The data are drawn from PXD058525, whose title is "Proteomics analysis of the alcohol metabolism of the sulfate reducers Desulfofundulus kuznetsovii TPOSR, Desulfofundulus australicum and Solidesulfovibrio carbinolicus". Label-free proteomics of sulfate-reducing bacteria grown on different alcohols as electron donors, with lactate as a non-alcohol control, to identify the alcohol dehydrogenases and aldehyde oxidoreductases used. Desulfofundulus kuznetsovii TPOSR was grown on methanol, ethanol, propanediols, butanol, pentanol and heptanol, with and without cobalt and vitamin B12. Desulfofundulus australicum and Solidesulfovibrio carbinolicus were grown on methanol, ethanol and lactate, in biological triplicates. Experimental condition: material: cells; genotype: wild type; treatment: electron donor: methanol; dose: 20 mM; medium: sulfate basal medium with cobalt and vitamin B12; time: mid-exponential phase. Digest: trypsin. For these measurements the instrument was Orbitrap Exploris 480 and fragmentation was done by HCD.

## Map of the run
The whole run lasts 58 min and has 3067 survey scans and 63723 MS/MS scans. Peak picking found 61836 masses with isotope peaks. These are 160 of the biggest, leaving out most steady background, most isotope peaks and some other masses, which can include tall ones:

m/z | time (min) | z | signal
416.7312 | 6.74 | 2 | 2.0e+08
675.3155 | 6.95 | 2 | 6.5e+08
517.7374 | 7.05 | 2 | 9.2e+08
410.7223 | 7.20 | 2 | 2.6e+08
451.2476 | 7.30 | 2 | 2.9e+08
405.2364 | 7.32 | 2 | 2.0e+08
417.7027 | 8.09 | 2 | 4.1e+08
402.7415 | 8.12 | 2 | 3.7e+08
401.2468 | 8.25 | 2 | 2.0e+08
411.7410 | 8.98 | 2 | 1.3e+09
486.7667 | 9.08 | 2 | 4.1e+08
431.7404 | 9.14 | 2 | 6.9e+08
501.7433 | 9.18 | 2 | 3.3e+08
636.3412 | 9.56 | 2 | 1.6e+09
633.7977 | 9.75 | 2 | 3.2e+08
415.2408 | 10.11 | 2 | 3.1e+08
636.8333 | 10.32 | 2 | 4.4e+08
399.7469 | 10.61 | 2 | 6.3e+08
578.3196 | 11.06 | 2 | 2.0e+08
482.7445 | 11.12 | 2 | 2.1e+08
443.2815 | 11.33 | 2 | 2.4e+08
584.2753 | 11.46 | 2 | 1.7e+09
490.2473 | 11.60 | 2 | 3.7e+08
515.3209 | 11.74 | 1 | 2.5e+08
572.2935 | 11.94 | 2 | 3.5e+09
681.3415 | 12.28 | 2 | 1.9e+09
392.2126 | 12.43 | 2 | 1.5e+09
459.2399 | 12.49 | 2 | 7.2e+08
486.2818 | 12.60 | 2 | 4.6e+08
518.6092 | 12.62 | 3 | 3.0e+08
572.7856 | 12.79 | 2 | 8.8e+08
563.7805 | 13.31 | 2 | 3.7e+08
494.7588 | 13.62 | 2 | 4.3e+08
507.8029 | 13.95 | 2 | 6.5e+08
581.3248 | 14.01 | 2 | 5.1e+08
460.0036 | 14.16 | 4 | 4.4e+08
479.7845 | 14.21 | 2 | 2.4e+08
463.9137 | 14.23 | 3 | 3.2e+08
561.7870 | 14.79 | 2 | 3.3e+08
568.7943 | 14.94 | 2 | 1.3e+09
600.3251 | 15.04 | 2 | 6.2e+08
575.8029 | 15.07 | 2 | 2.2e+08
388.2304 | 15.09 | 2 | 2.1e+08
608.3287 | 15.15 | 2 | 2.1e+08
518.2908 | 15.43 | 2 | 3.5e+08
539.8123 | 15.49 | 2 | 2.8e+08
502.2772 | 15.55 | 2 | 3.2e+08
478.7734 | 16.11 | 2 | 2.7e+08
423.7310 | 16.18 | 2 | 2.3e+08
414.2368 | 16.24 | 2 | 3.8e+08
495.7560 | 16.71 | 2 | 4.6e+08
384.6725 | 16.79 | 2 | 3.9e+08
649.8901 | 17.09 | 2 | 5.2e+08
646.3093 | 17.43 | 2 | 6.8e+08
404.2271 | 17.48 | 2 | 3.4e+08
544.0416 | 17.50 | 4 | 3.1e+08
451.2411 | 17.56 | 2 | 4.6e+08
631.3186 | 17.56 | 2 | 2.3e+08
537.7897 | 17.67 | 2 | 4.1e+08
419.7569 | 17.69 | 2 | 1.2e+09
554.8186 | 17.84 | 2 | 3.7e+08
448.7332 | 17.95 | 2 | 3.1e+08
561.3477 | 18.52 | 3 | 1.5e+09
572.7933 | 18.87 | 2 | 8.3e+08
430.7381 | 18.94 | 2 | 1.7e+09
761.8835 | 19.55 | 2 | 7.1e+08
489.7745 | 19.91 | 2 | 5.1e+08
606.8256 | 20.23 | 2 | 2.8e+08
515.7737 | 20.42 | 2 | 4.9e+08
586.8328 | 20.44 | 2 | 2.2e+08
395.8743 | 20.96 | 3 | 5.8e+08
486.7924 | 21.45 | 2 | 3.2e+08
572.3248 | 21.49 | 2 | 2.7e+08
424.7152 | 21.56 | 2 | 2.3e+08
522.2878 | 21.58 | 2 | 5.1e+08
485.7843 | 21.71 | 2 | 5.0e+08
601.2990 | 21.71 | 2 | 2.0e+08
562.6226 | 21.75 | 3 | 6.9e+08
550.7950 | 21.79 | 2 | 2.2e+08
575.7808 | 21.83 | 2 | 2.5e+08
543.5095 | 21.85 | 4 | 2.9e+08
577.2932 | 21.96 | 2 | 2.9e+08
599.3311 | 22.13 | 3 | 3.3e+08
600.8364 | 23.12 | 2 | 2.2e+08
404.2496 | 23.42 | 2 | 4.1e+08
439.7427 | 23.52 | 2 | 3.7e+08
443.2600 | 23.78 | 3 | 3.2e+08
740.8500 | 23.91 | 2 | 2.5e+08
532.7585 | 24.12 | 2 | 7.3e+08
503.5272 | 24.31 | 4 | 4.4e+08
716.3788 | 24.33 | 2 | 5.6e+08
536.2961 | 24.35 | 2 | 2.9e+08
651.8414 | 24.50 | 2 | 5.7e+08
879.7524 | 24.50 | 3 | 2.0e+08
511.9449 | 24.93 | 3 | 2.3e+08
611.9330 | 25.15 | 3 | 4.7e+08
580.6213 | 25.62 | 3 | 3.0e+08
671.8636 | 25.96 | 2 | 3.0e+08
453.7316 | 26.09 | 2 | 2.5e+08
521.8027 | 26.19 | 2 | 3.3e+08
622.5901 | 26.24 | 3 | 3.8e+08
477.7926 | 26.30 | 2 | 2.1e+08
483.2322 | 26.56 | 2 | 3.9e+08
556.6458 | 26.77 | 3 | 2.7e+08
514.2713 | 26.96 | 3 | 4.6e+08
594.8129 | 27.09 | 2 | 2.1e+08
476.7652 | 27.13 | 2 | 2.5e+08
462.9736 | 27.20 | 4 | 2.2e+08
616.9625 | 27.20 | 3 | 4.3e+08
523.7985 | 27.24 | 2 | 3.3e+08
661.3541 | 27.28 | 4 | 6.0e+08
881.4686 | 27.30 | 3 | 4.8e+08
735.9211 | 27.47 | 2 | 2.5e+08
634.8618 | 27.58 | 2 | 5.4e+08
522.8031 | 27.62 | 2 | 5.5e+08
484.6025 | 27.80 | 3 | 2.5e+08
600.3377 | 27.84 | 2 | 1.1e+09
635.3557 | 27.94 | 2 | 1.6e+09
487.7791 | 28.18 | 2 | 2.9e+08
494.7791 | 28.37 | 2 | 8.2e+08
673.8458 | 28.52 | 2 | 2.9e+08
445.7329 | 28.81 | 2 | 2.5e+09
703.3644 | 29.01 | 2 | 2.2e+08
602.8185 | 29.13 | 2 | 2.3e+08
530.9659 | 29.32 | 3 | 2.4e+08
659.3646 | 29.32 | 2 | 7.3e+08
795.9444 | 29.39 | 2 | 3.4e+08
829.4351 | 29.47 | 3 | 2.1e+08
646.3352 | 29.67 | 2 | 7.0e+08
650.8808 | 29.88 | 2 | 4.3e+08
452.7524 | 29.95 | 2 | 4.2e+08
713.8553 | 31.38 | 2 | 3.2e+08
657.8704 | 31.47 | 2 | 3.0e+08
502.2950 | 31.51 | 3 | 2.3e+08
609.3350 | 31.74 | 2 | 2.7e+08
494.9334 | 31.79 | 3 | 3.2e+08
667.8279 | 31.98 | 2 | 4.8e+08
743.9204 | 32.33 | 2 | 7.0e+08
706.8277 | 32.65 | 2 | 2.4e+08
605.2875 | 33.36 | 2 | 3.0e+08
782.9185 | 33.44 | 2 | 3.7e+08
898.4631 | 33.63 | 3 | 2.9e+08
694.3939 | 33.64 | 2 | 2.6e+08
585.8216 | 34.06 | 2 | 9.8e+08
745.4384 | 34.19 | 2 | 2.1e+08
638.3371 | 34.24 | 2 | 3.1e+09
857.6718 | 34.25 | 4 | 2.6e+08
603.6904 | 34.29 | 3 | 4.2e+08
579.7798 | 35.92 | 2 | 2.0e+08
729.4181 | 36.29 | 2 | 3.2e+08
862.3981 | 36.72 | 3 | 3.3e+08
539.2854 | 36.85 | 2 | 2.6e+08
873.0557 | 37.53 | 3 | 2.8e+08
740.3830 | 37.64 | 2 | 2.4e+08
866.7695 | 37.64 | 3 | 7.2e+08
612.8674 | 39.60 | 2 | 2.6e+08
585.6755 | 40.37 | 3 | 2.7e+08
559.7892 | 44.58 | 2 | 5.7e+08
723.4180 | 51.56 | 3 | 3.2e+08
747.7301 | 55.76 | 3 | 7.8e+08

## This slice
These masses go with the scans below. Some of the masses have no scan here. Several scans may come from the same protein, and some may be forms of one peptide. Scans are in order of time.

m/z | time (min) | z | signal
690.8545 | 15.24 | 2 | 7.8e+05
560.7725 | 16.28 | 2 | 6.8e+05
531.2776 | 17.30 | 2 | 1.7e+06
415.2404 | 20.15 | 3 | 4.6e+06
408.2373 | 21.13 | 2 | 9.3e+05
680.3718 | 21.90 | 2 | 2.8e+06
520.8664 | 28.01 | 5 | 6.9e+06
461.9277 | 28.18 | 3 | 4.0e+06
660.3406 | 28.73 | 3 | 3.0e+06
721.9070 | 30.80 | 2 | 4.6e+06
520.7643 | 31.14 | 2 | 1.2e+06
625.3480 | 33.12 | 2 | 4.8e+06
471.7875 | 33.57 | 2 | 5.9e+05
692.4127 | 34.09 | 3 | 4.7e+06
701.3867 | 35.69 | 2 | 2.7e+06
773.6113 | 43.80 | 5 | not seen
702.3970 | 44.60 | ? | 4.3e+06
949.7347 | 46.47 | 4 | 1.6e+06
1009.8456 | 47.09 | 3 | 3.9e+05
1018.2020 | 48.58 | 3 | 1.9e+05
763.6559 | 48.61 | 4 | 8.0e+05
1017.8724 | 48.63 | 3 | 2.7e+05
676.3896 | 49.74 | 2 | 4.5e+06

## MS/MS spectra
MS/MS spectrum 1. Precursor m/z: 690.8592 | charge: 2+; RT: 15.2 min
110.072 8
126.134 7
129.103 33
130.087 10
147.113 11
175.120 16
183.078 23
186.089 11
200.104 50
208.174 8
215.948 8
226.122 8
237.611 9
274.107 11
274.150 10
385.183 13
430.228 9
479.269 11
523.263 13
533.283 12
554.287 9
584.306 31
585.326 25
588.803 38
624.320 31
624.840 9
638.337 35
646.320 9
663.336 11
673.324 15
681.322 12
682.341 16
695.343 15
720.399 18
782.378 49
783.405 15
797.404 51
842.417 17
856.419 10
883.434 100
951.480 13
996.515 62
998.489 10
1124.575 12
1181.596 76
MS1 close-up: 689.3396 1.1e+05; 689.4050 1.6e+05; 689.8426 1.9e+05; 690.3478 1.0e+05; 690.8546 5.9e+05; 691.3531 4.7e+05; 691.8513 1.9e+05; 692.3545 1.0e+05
Explained peaks: 175.120 (y1 +R) | 523.263 (y4 +AYN) | 624.320 (y5 +T) | 695.343 (y6 +A) | 782.378 (y7 +S) | 883.434 (y8 +T) | 996.515 (y9 +L) | 1124.575 (y10 +Q) | 1181.596 (y11 +G) | 200.104 (b2 +AQ) | 385.183 (b4 +GQ) | 646.320 (y12-H2O 2+) | 183.078 (b2-NH3) | 682.341 (p-NH3 2+) | 186.089 (internal QG)
Candidate: AQGQLTSATAYNR (probable)
From: Acriflavine resistance protein B (C3Y92_12860, A0A4P6HRX9, Solidesulfovibrio carbinolicus)

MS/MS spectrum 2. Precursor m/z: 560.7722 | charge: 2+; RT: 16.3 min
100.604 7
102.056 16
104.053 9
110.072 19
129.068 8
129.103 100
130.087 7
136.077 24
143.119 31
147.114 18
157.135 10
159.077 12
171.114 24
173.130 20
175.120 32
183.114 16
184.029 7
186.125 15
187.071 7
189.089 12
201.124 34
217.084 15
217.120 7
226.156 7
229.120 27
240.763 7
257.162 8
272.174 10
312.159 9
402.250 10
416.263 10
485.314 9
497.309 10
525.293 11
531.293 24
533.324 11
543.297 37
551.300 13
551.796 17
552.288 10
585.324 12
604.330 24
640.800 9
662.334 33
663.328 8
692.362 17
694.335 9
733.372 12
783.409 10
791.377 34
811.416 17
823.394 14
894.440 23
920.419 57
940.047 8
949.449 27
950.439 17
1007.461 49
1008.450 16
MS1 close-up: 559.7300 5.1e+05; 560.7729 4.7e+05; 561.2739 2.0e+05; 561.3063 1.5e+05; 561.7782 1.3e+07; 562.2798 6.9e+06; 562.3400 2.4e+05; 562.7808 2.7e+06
Explained peaks: 175.120 (y1 +R) | 402.250 (y3 +QV) | 531.293 (y4 +E) | 662.334 (y5 +M) | 791.377 (y6 +E) | 920.419 (y7 +E) | 1007.461 (y8 +S) | 201.124 (b2 +LS) | 257.162 (y2-NH3) | 183.114 (b2-H2O) | 312.159 (b3-H2O) | 173.130 (a2) | 102.056 (Imm-E) | 104.053 (Imm-M)
Candidate: LSEEMEQVR (confident)
From: Transcriptional regulator (C3Y92_05425, A0A4P6HHV6, Solidesulfovibrio carbinolicus)

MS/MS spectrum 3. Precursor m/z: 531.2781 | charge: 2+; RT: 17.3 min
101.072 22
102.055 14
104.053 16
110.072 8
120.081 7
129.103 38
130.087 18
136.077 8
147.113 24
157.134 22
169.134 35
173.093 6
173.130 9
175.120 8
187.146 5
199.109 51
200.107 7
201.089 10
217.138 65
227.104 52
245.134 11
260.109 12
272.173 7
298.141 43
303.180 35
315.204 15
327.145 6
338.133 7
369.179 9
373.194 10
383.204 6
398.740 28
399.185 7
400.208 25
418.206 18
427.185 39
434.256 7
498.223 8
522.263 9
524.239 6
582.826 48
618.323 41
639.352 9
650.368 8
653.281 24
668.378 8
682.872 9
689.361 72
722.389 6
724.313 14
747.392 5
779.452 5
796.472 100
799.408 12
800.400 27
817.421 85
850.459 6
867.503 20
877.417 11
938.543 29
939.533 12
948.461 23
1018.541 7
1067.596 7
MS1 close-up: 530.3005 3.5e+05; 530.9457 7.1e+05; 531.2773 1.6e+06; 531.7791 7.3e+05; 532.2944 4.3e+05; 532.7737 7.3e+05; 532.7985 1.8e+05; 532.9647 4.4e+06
Explained peaks: 175.120 (y1 +R) | 303.180 (y3 +GA) | 418.206 (y4 +D) | 618.323 (y6 +SL) | 689.361 (y7 +A) | 817.421 (y8 +Q) | 948.461 (y9 +M) | 245.134 (b2 +IM) | 373.194 (b3 +Q) | 799.408 (y8-H2O) | 800.400 (y8-NH3) | 400.208 (y8-H2O 2+) | 217.138 (a2) | 101.072 (Imm-Q) | 104.053 (Imm-M)
Candidate: IMQASLDGAR (confident)
From: Acriflavine resistance protein B (C3Y92_12860, A0A4P6HRX9, Solidesulfovibrio carbinolicus)

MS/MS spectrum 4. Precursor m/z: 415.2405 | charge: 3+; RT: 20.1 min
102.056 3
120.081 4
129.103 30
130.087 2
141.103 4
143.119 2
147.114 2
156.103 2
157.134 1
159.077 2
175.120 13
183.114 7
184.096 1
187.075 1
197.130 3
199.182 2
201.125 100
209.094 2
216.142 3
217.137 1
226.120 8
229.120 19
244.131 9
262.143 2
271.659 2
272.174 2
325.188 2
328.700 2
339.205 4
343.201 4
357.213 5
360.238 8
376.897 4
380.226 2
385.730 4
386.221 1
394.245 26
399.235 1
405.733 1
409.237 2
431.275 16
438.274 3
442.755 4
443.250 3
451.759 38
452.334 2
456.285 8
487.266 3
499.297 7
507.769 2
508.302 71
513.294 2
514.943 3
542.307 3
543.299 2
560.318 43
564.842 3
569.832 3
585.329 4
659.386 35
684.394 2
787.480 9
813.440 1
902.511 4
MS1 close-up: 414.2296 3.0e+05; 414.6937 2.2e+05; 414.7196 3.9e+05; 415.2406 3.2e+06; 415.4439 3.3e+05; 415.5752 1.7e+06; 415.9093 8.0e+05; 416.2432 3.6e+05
Explained peaks: 175.120 (y1 +R) | 360.238 (y3 +GK) | 431.275 (y4 +A) | 216.142 (y4 2+) | 560.318 (y5 +E) | 659.386 (y6 +V) | 787.480 (y7 +K) | 394.245 (y7 2+) | 902.511 (y8 +D) | 451.759 (y8 2+) | 508.302 (y9 2+ +L) | 339.205 (y9 3+) | 564.842 (y10 2+ +L) | 376.897 (y10 3+) | 229.120 (b2 +DL) | 585.329 (b5 +LDK) | 684.394 (b6 +V) | 813.440 (b7 +E) | 542.307 (y5-H2O) | 271.659 (y5-H2O 2+) | 385.730 (y7-NH3 2+) | 442.755 (y8-H2O 2+) | 443.250 (y8-NH3 2+) | 499.297 (y9-H2O 2+) | 201.125 (a2) | 409.237 (p-H2O 3+) | 244.131 (internal DK) | 343.201 (internal DKV) | 357.213 (internal LDK) | 456.285 (internal LDKV) | 102.056 (Imm-E)
Candidate: DLLDKVEAGKR (confident)
From: Ribosome-binding ATPase YchF (ychF, A0A4P6HU58, Solidesulfovibrio carbinolicus)

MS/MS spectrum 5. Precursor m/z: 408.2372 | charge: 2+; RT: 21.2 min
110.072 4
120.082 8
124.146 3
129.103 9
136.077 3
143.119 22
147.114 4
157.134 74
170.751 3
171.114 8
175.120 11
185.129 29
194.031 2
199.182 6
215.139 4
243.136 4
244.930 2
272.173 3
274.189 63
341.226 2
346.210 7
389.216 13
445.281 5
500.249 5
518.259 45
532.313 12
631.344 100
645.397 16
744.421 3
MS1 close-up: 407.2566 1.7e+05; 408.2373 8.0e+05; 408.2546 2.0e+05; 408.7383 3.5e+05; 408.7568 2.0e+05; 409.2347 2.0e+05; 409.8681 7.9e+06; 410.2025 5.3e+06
Explained peaks: 175.120 (y1 +R) | 274.189 (y2 +V) | 389.216 (y3 +D) | 518.259 (y4 +E) | 631.344 (y5 +L) | 185.129 (b2 +AL) | 500.249 (y4-H2O) | 157.134 (a2) | 215.139 (internal LE-CO) | 243.136 (internal LE)
Candidate: ALLEDVR (confident)
From: GTP cyclohydrolase FolE2 (folE2, A0A4V0YRD8, Solidesulfovibrio carbinolicus)
Looks chimeric with: GILSVAGAK (2+, m/z 408.26): 147.114 (y1) | 171.114 (b2) | 346.210 (y4) | 445.281 (y5) | 532.313 (y6) | 645.397 (y7)

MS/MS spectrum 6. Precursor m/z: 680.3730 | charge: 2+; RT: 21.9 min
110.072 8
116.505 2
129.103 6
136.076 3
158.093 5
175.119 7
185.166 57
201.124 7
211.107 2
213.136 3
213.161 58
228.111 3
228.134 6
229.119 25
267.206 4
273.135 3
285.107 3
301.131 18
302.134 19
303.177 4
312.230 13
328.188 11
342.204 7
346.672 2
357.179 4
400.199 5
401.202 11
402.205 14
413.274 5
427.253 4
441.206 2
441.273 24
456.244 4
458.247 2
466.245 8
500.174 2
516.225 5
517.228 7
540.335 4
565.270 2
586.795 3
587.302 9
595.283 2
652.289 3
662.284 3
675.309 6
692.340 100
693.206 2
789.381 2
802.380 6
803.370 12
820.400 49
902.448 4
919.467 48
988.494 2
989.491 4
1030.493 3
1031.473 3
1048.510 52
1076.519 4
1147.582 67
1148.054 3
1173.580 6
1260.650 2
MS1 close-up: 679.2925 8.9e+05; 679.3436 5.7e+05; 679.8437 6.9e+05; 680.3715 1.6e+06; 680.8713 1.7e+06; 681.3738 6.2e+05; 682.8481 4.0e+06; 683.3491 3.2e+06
Explained peaks: 175.119 (y1 +R) | 303.177 (y2 +Q) | 466.245 (y3 +Y) | 595.283 (y4 +E) | 692.340 (y5 +P) | 346.672 (y5 2+) | 820.400 (y6 +Q) | 919.467 (y7 +V) | 1048.510 (y8 +E) | 1147.582 (y9 +V) | 1260.650 (y10 +I) | 213.161 (b2 +VI) | 312.230 (b3 +V) | 441.273 (b4 +E) | 540.335 (b5 +V) | 158.093 (y1-NH3) | 675.309 (y5-NH3) | 802.380 (y6-H2O) | 803.370 (y6-NH3) | 902.448 (y7-NH3) | 1030.493 (y8-H2O) | 1031.473 (y8-NH3) | 185.166 (a2) | 413.274 (a4) | 201.124 (internal VE-CO) | 211.107 (internal VE-H2O) | 228.134 (internal VQ) | 229.119 (internal VE) | 328.188 (internal VEV) | 342.204 (internal IVE) | 357.179 (internal EVQ) | 456.244 (internal VEVQ) | 136.076 (Imm-Y)
Candidate: VIVEVQPEYQR (confident)
From: Acriflavine resistance protein B (C3Y92_12860, A0A4P6HRX9, Solidesulfovibrio carbinolicus)

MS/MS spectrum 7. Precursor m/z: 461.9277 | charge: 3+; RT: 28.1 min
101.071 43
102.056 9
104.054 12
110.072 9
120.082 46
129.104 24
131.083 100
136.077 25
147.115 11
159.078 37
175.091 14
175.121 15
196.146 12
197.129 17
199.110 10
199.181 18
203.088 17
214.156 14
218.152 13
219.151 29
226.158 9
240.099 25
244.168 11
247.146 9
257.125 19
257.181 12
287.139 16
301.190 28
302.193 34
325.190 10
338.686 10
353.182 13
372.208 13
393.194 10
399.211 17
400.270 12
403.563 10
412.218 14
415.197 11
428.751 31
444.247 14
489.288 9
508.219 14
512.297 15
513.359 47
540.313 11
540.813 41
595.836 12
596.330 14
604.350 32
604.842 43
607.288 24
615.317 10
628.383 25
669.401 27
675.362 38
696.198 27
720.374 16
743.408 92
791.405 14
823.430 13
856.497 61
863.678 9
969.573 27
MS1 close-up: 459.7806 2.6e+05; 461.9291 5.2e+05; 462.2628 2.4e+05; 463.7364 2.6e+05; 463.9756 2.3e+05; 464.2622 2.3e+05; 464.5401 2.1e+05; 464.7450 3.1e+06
Explained peaks: 147.115 (y1 +K) | 244.168 (y2 +P) | 400.270 (y3 +R) | 513.359 (y4 +L) | 257.181 (y4 2+) | 628.383 (y5 +D) | 743.408 (y6 +D) | 372.208 (y6 2+) | 856.497 (y7 +I) | 428.751 (y7 2+) | 969.573 (y8 +I) | 159.078 (b2 +SA) | 287.139 (b3 +Q) | 415.197 (b4 +Q) | 129.104 (y1-H2O) | 226.158 (y2-H2O) | 540.313 (y9-H2O 2+) | 540.813 (y9-NH3 2+) | 604.350 (y10-H2O 2+) | 604.842 (y10-NH3 2+) | 131.083 (a2) | 257.125 (internal QQ) | 101.071 (Imm-Q)
Candidate: SAQQIIDDLRPK (confident)
From: Acriflavine resistance protein B (C3Y92_12860, A0A4P6HRX9, Solidesulfovibrio carbinolicus)

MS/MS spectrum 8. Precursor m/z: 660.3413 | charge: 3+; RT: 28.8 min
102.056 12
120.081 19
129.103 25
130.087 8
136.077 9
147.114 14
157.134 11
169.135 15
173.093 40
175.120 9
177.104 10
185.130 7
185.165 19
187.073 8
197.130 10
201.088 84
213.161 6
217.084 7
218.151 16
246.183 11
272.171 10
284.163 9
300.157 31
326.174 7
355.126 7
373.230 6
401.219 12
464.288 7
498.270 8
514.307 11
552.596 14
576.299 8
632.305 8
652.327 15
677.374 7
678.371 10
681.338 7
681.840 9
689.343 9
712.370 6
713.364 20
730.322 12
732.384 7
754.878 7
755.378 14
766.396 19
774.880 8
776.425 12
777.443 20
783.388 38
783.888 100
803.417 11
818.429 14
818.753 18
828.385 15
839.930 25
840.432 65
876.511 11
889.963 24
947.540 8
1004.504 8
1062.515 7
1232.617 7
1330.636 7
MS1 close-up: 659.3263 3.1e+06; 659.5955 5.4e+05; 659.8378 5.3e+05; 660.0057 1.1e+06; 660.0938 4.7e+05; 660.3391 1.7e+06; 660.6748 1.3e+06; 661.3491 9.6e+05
Explained peaks: 147.114 (y1 +K) | 218.151 (y2 +A) | 576.299 (y5 +QTE) | 713.364 (y6 +H) | 681.338 (y11 2+) | 754.878 (y12 2+ +F) | 783.388 (y13 2+ +G) | 839.930 (y14 2+ +I) | 201.088 (b2 +AE) | 300.157 (b3 +V) | 129.103 (y1-H2O) | 130.087 (y1-NH3) | 774.880 (y13-NH3 2+) | 173.093 (a2) | 102.056 (Imm-E) | 120.081 (Imm-F) | 136.077 (Imm-Y) | 681.840 (y11 2+ M+1) | 755.378 (y12 2+ M+1) | 783.888 (y13 2+ M+1) | 840.432 (y14 2+ M+1)
Candidate: AEVIGFEDYLKHQTEAK via the M+1 peak (confident)
From: Ribosome-binding ATPase YchF (ychF, A0A4P6HU58, Solidesulfovibrio carbinolicus)

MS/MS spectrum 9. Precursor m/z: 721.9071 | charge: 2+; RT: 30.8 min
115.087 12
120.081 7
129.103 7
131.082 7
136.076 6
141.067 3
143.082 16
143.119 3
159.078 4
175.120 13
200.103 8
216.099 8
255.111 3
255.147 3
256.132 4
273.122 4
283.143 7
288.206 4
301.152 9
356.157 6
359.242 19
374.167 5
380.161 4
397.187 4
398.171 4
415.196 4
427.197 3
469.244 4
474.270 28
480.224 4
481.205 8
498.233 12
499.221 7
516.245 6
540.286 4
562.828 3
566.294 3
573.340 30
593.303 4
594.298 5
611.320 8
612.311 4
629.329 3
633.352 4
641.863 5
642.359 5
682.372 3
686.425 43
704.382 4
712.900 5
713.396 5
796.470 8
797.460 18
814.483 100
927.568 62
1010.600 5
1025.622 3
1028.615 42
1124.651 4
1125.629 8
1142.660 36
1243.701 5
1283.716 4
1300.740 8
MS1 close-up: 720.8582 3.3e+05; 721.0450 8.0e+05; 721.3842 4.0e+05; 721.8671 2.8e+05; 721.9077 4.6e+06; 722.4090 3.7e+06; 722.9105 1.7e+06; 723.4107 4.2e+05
Explained peaks: 175.120 (y1 +R) | 288.206 (y2 +I) | 359.242 (y3 +A) | 474.270 (y4 +D) | 573.340 (y5 +V) | 686.425 (y6 +L) | 814.483 (y7 +Q) | 927.568 (y8 +I) | 1028.615 (y9 +T) | 1142.660 (y10 +N) | 1243.701 (y11 +T) | 1300.740 (y12 +G) | 143.082 (b2 +AA) | 200.103 (b3 +G) | 301.152 (b4 +T) | 415.196 (b5 +N) | 516.245 (b6 +T) | 629.329 (b7 +I) | 796.470 (y7-H2O) | 797.460 (y7-NH3) | 1010.600 (y9-H2O) | 1124.651 (y10-H2O) | 1125.629 (y10-NH3) | 562.828 (y10-H2O 2+) | 641.863 (y12-H2O 2+) | 642.359 (y12-NH3 2+) | 283.143 (b4-H2O) | 397.187 (b5-H2O) | 398.171 (b5-NH3) | 498.233 (b6-H2O) | 499.221 (b6-NH3) | 611.320 (b7-H2O) | 115.087 (a2) | 712.900 (p-H2O 2+) | 713.396 (p-NH3 2+) | 131.082 (internal GT-CO) | 141.067 (internal GT-H2O) | 159.078 (internal GT) | 216.099 (internal TN) | 255.111 (internal GTN-H2O) | 273.122 (internal GTN) | 374.167 (internal GTNT)
Candidate: AAGTNTIQLVDAIR (confident)
From: Acriflavine resistance protein B (C3Y92_12860, A0A4P6HRX9, Solidesulfovibrio carbinolicus)

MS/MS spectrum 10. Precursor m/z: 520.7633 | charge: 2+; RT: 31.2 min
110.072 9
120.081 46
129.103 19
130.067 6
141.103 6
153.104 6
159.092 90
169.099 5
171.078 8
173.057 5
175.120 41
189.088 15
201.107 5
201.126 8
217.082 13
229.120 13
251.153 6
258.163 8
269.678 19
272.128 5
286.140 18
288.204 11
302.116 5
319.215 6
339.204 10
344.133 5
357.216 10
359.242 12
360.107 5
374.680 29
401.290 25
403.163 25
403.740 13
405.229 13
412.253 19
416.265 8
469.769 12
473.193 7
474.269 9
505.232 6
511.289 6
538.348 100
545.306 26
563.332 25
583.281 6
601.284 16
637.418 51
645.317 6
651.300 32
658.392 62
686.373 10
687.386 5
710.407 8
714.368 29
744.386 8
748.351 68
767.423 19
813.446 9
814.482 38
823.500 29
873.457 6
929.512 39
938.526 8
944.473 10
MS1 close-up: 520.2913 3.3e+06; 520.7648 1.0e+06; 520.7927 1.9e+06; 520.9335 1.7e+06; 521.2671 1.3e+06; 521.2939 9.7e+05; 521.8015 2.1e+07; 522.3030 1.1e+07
Explained peaks: 175.120 (y1 +R) | 416.265 (y4 +AAV) | 563.332 (y5 +F) | 710.407 (y6 +F) | 767.423 (y7 +G) | 173.057 (b2 +DG) | 120.081 (Imm-F)
Candidate: DGTGFFAAVR (probable)
From: histidine kinase (C3Y92_14655, A0A4P6HME3, Solidesulfovibrio carbinolicus)
Looks chimeric with: TDWVHLLR (2+, m/z 520.29): 217.082 (b2) | 288.204 (y2) | 401.290 (y3) | 403.163 (b3) | 538.348 (y4) | 637.418 (y5) | 823.500 (y6) | 938.526 (y7)

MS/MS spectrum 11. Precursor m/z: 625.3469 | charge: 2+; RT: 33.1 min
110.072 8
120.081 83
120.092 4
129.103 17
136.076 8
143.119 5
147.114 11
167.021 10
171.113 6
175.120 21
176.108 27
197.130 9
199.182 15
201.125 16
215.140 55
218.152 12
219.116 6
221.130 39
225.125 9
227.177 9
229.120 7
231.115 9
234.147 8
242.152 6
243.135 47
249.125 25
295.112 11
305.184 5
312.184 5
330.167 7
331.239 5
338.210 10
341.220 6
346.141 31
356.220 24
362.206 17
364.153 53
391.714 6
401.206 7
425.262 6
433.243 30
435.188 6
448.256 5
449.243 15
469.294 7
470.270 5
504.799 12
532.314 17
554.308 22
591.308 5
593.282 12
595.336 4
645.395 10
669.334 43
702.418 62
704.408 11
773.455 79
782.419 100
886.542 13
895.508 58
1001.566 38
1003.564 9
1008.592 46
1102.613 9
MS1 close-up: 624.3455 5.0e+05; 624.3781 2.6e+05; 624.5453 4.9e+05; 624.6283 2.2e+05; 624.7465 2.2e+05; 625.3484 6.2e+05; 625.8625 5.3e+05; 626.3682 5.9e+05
Explained peaks: 147.114 (y1 +K) | 234.147 (y2 +S) | 305.184 (y3 +A) | 362.206 (y4 +G) | 433.243 (y5 +A) | 532.314 (y6 +V) | 645.395 (y7 +L) | 702.418 (y8 +G) | 773.455 (y9 +A) | 886.542 (y10 +I) | 1001.566 (y11 +D) | 1102.613 (y12 +T) | 249.125 (b2 +FT) | 364.153 (b3 +D) | 129.103 (y1-H2O) | 231.115 (b2-H2O) | 346.141 (b3-H2O) | 221.130 (a2) | 143.119 (internal GL-CO) | 171.113 (internal GL) | 201.125 (internal DI-CO) | 229.120 (internal DI) | 242.152 (internal IAG) | 330.167 (internal TDI) | 341.220 (internal AGLV) | 401.206 (internal TDIA) | 120.081 (Imm-F)
Candidate: FTDIAGLVAGASK (confident)
From: Ribosome-binding ATPase YchF (ychF, A0A4P6HU58, Solidesulfovibrio carbinolicus)

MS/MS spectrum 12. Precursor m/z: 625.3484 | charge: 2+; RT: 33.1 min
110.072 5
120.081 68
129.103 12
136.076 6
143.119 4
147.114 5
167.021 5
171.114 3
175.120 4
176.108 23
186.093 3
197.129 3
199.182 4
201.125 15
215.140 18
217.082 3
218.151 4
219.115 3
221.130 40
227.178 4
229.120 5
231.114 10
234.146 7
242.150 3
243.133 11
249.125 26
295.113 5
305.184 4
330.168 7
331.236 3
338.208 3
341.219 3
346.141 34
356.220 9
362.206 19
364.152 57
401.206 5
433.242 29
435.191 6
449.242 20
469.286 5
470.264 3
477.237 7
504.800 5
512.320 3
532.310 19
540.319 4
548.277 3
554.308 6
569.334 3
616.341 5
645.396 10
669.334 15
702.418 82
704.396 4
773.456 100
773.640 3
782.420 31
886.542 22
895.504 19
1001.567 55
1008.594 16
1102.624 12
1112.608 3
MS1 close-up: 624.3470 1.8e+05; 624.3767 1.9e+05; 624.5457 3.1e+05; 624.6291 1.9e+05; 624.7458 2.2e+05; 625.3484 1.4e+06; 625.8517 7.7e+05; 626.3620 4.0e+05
Same precursor as scan 11 and at about the same time. The peaks in common include scan 11's y5, y6, y7, y8, y9, y10, y11 and y12.
Explained peaks: 147.114 (y1 +K) | 234.146 (y2 +S) | 305.184 (y3 +A) | 362.206 (y4 +G) | 433.242 (y5 +A) | 532.310 (y6 +V) | 645.396 (y7 +L) | 702.418 (y8 +G) | 773.456 (y9 +A) | 886.542 (y10 +I) | 1001.567 (y11 +D) | 1102.624 (y12 +T) | 249.125 (b2 +FT) | 364.152 (b3 +D) | 477.237 (b4 +I) | 548.277 (b5 +A) | 129.103 (y1-H2O) | 231.114 (b2-H2O) | 346.141 (b3-H2O) | 221.130 (a2) | 449.242 (a4) | 616.341 (p-H2O 2+) | 143.119 (internal GL-CO) | 171.114 (internal GL) | 201.125 (internal DI-CO) | 217.082 (internal TD) | 229.120 (internal DI) | 242.150 (internal IAG) | 330.168 (internal TDI) | 341.219 (internal AGLV) | 401.206 (internal TDIA) | 120.081 (Imm-F)
Candidate: FTDIAGLVAGASK (confident)
From: Ribosome-binding ATPase YchF (ychF, A0A4P6HU58, Solidesulfovibrio carbinolicus)

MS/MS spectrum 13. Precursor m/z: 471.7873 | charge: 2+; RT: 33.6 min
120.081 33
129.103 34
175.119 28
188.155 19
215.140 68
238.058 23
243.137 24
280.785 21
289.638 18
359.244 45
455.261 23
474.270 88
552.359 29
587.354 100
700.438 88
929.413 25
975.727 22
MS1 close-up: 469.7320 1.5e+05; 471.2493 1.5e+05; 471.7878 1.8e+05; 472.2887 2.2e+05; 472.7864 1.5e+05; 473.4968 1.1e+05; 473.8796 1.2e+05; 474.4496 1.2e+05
Explained peaks: 175.119 (y1 +R) | 359.244 (y3 +LA) | 474.270 (y4 +D) | 587.354 (y5 +L) | 700.438 (y6 +L) | 243.137 (b2 +EL) | 215.140 (a2)
Candidate: ELLLDLAR (confident)
From: Transcriptional regulator (C3Y92_05425, A0A4P6HHV6, Solidesulfovibrio carbinolicus)

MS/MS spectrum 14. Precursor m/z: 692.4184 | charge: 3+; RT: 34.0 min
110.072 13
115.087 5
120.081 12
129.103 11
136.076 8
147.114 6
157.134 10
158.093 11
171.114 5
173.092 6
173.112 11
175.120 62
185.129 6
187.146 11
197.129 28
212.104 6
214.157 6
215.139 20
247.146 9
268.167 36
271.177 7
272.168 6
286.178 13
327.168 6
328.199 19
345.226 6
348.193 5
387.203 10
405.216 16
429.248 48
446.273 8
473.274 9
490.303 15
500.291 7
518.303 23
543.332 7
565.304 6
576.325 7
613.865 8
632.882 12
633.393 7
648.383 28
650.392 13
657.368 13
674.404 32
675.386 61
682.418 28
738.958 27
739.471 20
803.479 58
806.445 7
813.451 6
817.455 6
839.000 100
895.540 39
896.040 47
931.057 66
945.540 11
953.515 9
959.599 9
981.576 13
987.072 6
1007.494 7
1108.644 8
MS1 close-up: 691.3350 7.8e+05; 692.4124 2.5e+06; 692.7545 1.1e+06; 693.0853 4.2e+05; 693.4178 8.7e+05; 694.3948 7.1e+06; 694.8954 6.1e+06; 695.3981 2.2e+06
Explained peaks: 175.120 (y1 +R) | 446.273 (y4 +ATV) | 543.332 (y5 +P) | 272.168 (y5 2+) | 1108.644 (y10) | 632.882 (y11 2+ +R) | 682.418 (y12 2+ +V) | 738.958 (y13 2+ +L) | 803.479 (y14 2+ +E) | 839.000 (y15 2+ +A) | 895.540 (y16 2+ +L) | 931.057 (y17 2+ +A) | 981.576 (y18 2+ +T) | 215.139 (b2 +LT) | 286.178 (b3 +A) | 158.093 (y1-NH3) | 429.248 (y4-NH3) | 197.129 (b2-H2O) | 268.167 (b3-H2O) | 187.146 (a2) | 157.134 (internal AL-CO) | 173.092 (internal TA) | 185.129 (internal AL) | 896.040 (y16 2+ M+1)
Candidate: LTALAELVRPQQVLPATVR (confident)
From: Ribosome-binding ATPase YchF (ychF, A0A4P6HU58, Solidesulfovibrio carbinolicus)

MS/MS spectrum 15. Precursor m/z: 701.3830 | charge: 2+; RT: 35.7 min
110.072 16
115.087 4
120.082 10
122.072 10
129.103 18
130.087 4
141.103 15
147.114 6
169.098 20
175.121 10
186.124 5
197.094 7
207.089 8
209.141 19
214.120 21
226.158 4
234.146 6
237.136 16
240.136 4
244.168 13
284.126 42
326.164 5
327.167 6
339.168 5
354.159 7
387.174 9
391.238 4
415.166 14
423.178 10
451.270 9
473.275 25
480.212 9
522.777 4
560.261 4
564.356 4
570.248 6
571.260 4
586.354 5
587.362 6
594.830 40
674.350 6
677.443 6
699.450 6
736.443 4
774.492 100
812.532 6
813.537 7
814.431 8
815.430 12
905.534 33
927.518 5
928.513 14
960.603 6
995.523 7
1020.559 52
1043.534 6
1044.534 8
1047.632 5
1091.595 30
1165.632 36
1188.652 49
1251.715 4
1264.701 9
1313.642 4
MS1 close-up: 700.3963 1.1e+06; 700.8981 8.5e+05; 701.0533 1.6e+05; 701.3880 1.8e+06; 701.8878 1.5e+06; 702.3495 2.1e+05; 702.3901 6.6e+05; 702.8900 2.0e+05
Explained peaks: 175.121 (y1 +R) | 451.270 (y3 +YI) | 564.356 (y4 +I) | 677.443 (y5 +I) | 774.492 (y6 +P) | 905.534 (y7 +M) | 1020.559 (y8 +D) | 1091.595 (y9 +A) | 1188.652 (y10 +P) | 594.830 (y10 2+) | 214.120 (b2 +VN) | 197.094 (b2-NH3) | 480.212 (b5-NH3) | 186.124 (a2) | 141.103 (internal PA-CO) | 169.098 (internal PA) | 284.126 (internal PAD) | 415.166 (internal PADM)
Candidate: VNPADMPIIYIR (confident)
From: Acriflavine resistance protein B (C3Y92_12860, A0A4P6HRX9, Solidesulfovibrio carbinolicus)
Looks chimeric with: HVGLSGDVVYTVR (2+, m/z 701.38): 237.136 (b2) | 736.443 (y6) | 995.523 (y9) | 1165.632 (y11) | 1264.701 (y12)

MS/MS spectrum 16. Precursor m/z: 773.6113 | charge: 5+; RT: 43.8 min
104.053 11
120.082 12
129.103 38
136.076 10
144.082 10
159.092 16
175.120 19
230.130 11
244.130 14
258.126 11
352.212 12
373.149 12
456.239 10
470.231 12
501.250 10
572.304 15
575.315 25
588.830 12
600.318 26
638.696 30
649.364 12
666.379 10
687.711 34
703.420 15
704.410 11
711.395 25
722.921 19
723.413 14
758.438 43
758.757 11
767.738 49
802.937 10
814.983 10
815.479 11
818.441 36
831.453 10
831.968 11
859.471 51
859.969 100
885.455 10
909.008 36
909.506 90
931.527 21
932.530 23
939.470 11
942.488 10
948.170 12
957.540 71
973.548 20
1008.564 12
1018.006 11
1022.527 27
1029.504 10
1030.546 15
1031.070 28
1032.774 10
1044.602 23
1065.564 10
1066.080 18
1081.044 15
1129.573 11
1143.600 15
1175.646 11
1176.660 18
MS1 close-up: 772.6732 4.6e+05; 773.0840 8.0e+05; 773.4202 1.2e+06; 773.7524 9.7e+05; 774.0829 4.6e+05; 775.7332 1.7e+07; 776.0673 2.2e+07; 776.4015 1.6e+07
Explained peaks: 175.120 (y1 +R) | 666.379 (y11 2+) | 722.921 (y12 2+ +L) | 758.438 (y13 2+ +A) | 814.983 (y14 2+ +I) | 909.008 (y16 2+ +GM) | 957.540 (y17 2+ +P) | 638.696 (y17 3+) | 948.170 (y27 3+) | 104.053 (Imm-M) | 120.082 (Imm-F) | 815.479 (y14 2+ M+1)
Candidate: LLDHLMNGQPASSVDGVDTPGMIALFDEIRPLSAKR (probable)
From: Ribosome-binding ATPase YchF (ychF, A0A4P6HU58, Solidesulfovibrio carbinolicus)
Looks chimeric with: WADKVGGDISIMLLDKASLER (3+, m/z 773.08): 258.126 (b2) | 501.250 (b4) | 575.315 (y5) | 600.318 (b5) | 818.441 (y7) | 931.527 (y8) | 1029.504 (b10) | 1175.646 (y10)

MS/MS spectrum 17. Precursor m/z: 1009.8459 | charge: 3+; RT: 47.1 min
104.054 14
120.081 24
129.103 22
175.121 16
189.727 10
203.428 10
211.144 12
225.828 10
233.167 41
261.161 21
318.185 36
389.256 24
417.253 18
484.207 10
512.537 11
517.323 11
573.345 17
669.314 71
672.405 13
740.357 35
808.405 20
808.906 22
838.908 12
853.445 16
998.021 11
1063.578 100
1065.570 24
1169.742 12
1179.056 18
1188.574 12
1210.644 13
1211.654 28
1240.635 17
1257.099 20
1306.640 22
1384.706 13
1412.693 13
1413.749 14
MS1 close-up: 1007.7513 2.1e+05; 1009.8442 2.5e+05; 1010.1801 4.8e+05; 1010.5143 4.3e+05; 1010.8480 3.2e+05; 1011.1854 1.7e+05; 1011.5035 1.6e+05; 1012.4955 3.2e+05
Explained peaks: 175.121 (y1 +R) | 669.314 (y5) | 740.357 (y6 +A) | 853.445 (y7 +L) | 1063.578 (y9 +PL) | 1210.644 (y10 +F) | 1412.693 (y12 +AM) | 261.161 (b2 +FI) | 318.185 (b3 +G) | 417.253 (b4 +V) | 573.345 (b6 +VG) | 672.405 (b7 +V) | 233.167 (a2) | 389.256 (a4) | 211.144 (internal PL) | 104.054 (Imm-M) | 120.081 (Imm-F)
Candidate: FIGVVGVGGPNTSMNNAAMFPLLAPMEHR (probable)
From: Acriflavine resistance protein B (C3Y92_12860, A0A4P6HRX9, Solidesulfovibrio carbinolicus)

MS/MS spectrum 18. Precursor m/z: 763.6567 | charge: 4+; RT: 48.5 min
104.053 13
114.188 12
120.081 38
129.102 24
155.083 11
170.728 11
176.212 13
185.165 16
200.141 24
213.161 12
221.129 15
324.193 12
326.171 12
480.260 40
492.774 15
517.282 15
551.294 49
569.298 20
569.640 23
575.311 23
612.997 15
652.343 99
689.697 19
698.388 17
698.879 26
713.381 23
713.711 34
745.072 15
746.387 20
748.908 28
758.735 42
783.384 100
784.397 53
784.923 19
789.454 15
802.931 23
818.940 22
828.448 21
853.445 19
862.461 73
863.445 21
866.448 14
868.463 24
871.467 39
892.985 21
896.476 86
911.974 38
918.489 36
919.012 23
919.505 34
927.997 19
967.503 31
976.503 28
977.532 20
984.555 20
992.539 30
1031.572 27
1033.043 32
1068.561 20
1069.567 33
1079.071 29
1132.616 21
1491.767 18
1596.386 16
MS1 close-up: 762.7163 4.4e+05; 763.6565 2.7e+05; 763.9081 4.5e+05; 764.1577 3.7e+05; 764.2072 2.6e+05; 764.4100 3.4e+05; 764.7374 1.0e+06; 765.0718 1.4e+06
Explained peaks: 480.260 (y4) | 551.294 (y5 +A) | 652.343 (y6 +T) | 783.384 (y7 +M) | 896.476 (y8 +L) | 967.503 (y9 +A) | 1068.561 (y10 +T) | 698.388 (b13 2+) | 748.908 (b14 2+ +T) | 871.467 (b17 2+ +ASS) | 927.997 (b18 2+ +I) | 992.539 (b19 2+ +E) | 324.193 (b3-H2O) | 818.940 (b16-H2O 2+) | 862.461 (b17-H2O 2+) | 919.012 (b18-H2O 2+) | 919.505 (b18-NH3 2+) | 1069.567 (b21-H2O 2+) | 200.141 (internal KA) | 104.053 (Imm-M)
Candidate: IDIDRDKAQALGVTASSIETALMTAYAAR (probable)
From: Acriflavine resistance protein B (C3Y92_12860, A0A4P6HRX9, Solidesulfovibrio carbinolicus)

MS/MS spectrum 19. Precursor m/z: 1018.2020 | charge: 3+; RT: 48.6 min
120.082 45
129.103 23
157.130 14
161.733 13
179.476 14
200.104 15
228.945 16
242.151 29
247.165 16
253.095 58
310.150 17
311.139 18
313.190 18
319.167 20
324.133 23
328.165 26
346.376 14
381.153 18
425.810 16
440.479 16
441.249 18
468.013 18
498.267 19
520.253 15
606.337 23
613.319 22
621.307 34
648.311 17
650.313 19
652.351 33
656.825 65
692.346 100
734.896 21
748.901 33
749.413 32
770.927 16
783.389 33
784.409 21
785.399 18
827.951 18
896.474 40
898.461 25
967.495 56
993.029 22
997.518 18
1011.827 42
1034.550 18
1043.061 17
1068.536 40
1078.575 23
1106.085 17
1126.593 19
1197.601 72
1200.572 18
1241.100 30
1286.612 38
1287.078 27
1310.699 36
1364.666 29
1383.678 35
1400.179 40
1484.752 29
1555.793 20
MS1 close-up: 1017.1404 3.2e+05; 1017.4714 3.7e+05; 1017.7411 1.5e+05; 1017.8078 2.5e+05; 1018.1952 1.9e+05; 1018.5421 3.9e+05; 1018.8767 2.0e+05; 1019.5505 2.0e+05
Explained peaks: 652.351 (y6) | 783.389 (y7 +M) | 896.474 (y8 +L) | 967.495 (y9 +A) | 1197.601 (y11 +ET) | 1310.699 (y12 +I) | 1484.752 (y14 +SS) | 1555.793 (y15 +A) | 1126.593 (b10) | 748.901 (b14 2+) | 827.951 (b16 2+ +AS) | 1043.061 (b20 2+) | 1078.575 (b21 2+ +A) | 898.461 (y18-NH3 2+) | 1034.550 (b20-NH3 2+) | 242.151 (internal ALG) | 313.190 (internal QAL)
Candidate: IDIDRDKAQALGVTASSIETALMTAYAAR via the M+1 peak (probable)
From: Acriflavine resistance protein B (C3Y92_12860, A0A4P6HRX9, Solidesulfovibrio carbinolicus)

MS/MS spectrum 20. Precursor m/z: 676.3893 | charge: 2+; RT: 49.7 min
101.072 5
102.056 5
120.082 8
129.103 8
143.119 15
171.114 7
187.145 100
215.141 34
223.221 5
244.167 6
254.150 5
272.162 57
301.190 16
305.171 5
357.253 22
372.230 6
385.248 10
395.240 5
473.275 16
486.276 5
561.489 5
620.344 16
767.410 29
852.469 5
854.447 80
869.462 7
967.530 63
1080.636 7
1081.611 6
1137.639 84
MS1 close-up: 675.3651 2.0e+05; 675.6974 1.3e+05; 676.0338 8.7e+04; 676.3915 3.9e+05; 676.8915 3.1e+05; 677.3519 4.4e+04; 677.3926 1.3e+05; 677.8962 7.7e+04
Explained peaks: 244.167 (y2 +PK) | 301.190 (y3 +G) | 372.230 (y4 +A) | 473.275 (y5 +T) | 620.344 (y6 +F) | 767.410 (y7 +F) | 854.447 (y8 +S) | 967.530 (y9 +L) | 1137.639 (y11 +GL) | 215.141 (b2 +TL) | 272.162 (b3 +G) | 385.248 (b4 +L) | 129.103 (y1-H2O) | 254.150 (b3-H2O) | 187.145 (a2) | 357.253 (a4) | 143.119 (internal LG-CO) | 171.114 (internal LG) | 120.082 (Imm-F)
Candidate: TLGLLSFFTAGPK (confident)
From: Ribosome-binding ATPase YchF (ychF, A0A4P6HU58, Solidesulfovibrio carbinolicus)

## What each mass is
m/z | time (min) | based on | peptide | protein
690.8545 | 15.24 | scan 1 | AQGQLTSATAYNR | Acriflavine resistance protein B (A0A4P6HRX9)
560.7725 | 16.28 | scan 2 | LSEEMEQVR | Transcriptional regulator (A0A4P6HHV6)
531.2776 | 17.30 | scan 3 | IMQASLDGAR | Acriflavine resistance protein B (A0A4P6HRX9)
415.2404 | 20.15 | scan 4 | DLLDKVEAGKR | ychF
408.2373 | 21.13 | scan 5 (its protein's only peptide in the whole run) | ALLEDVR | folE2 (rests on one peptide)
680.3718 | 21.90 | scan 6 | VIVEVQPEYQR | Acriflavine resistance protein B (A0A4P6HRX9)
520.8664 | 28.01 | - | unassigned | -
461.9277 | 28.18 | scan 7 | SAQQIIDDLRPK | Acriflavine resistance protein B (A0A4P6HRX9)
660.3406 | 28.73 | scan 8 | AEVIGFEDYLKHQTEAK via the M+1 peak | ychF
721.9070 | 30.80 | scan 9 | AAGTNTIQLVDAIR | Acriflavine resistance protein B (A0A4P6HRX9)
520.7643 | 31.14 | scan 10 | DGTGFFAAVR | histidine kinase (A0A4P6HME3)
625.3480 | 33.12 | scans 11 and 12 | FTDIAGLVAGASK | ychF
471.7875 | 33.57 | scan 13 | ELLLDLAR | Transcriptional regulator (A0A4P6HHV6)
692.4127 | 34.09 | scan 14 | LTALAELVRPQQVLPATVR | ychF
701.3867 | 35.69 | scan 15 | VNPADMPIIYIR | Acriflavine resistance protein B (A0A4P6HRX9)
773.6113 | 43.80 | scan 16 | LLDHLMNGQPASSVDGVDTPGMIALFDEIRPLSAKR | ychF
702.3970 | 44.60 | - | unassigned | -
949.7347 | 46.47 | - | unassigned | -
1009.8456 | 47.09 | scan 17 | FIGVVGVGGPNTSMNNAAMFPLLAPMEHR | Acriflavine resistance protein B (A0A4P6HRX9)
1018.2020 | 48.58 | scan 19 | IDIDRDKAQALGVTASSIETALMTAYAAR via the M+1 peak | Acriflavine resistance protein B (A0A4P6HRX9)
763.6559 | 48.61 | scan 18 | IDIDRDKAQALGVTASSIETALMTAYAAR | Acriflavine resistance protein B (A0A4P6HRX9)
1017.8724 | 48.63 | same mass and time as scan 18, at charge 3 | IDIDRDKAQALGVTASSIETALMTAYAAR | Acriflavine resistance protein B (A0A4P6HRX9)
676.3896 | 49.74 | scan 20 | TLGLLSFFTAGPK | ychF

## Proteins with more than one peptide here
- Scans 1, 3, 6, 7, 9, 15, 17, 18 and 19: 8 peptides of Acriflavine resistance protein B (C3Y92_12860, A0A4P6HRX9, Solidesulfovibrio carbinolicus). These scans cover residues 130-141, 229-241, 286-299, 418-427, 586-614, 617-628, 701-729 and 743-753 of its 1024 residues.
- Scans 2 and 13: 2 peptides of Transcriptional regulator (C3Y92_05425, A0A4P6HHV6, Solidesulfovibrio carbinolicus). These scans cover residues 406-413 and 428-436 of its 615 residues.
- Scans 4, 8, 11, 12, 14, 16 and 20: 6 peptides of Ribosome-binding ATPase YchF (ychF, A0A4P6HU58, Solidesulfovibrio carbinolicus). These scans cover residues 52-83, 159-205, 282-294 and 325-341 of its 369 residues.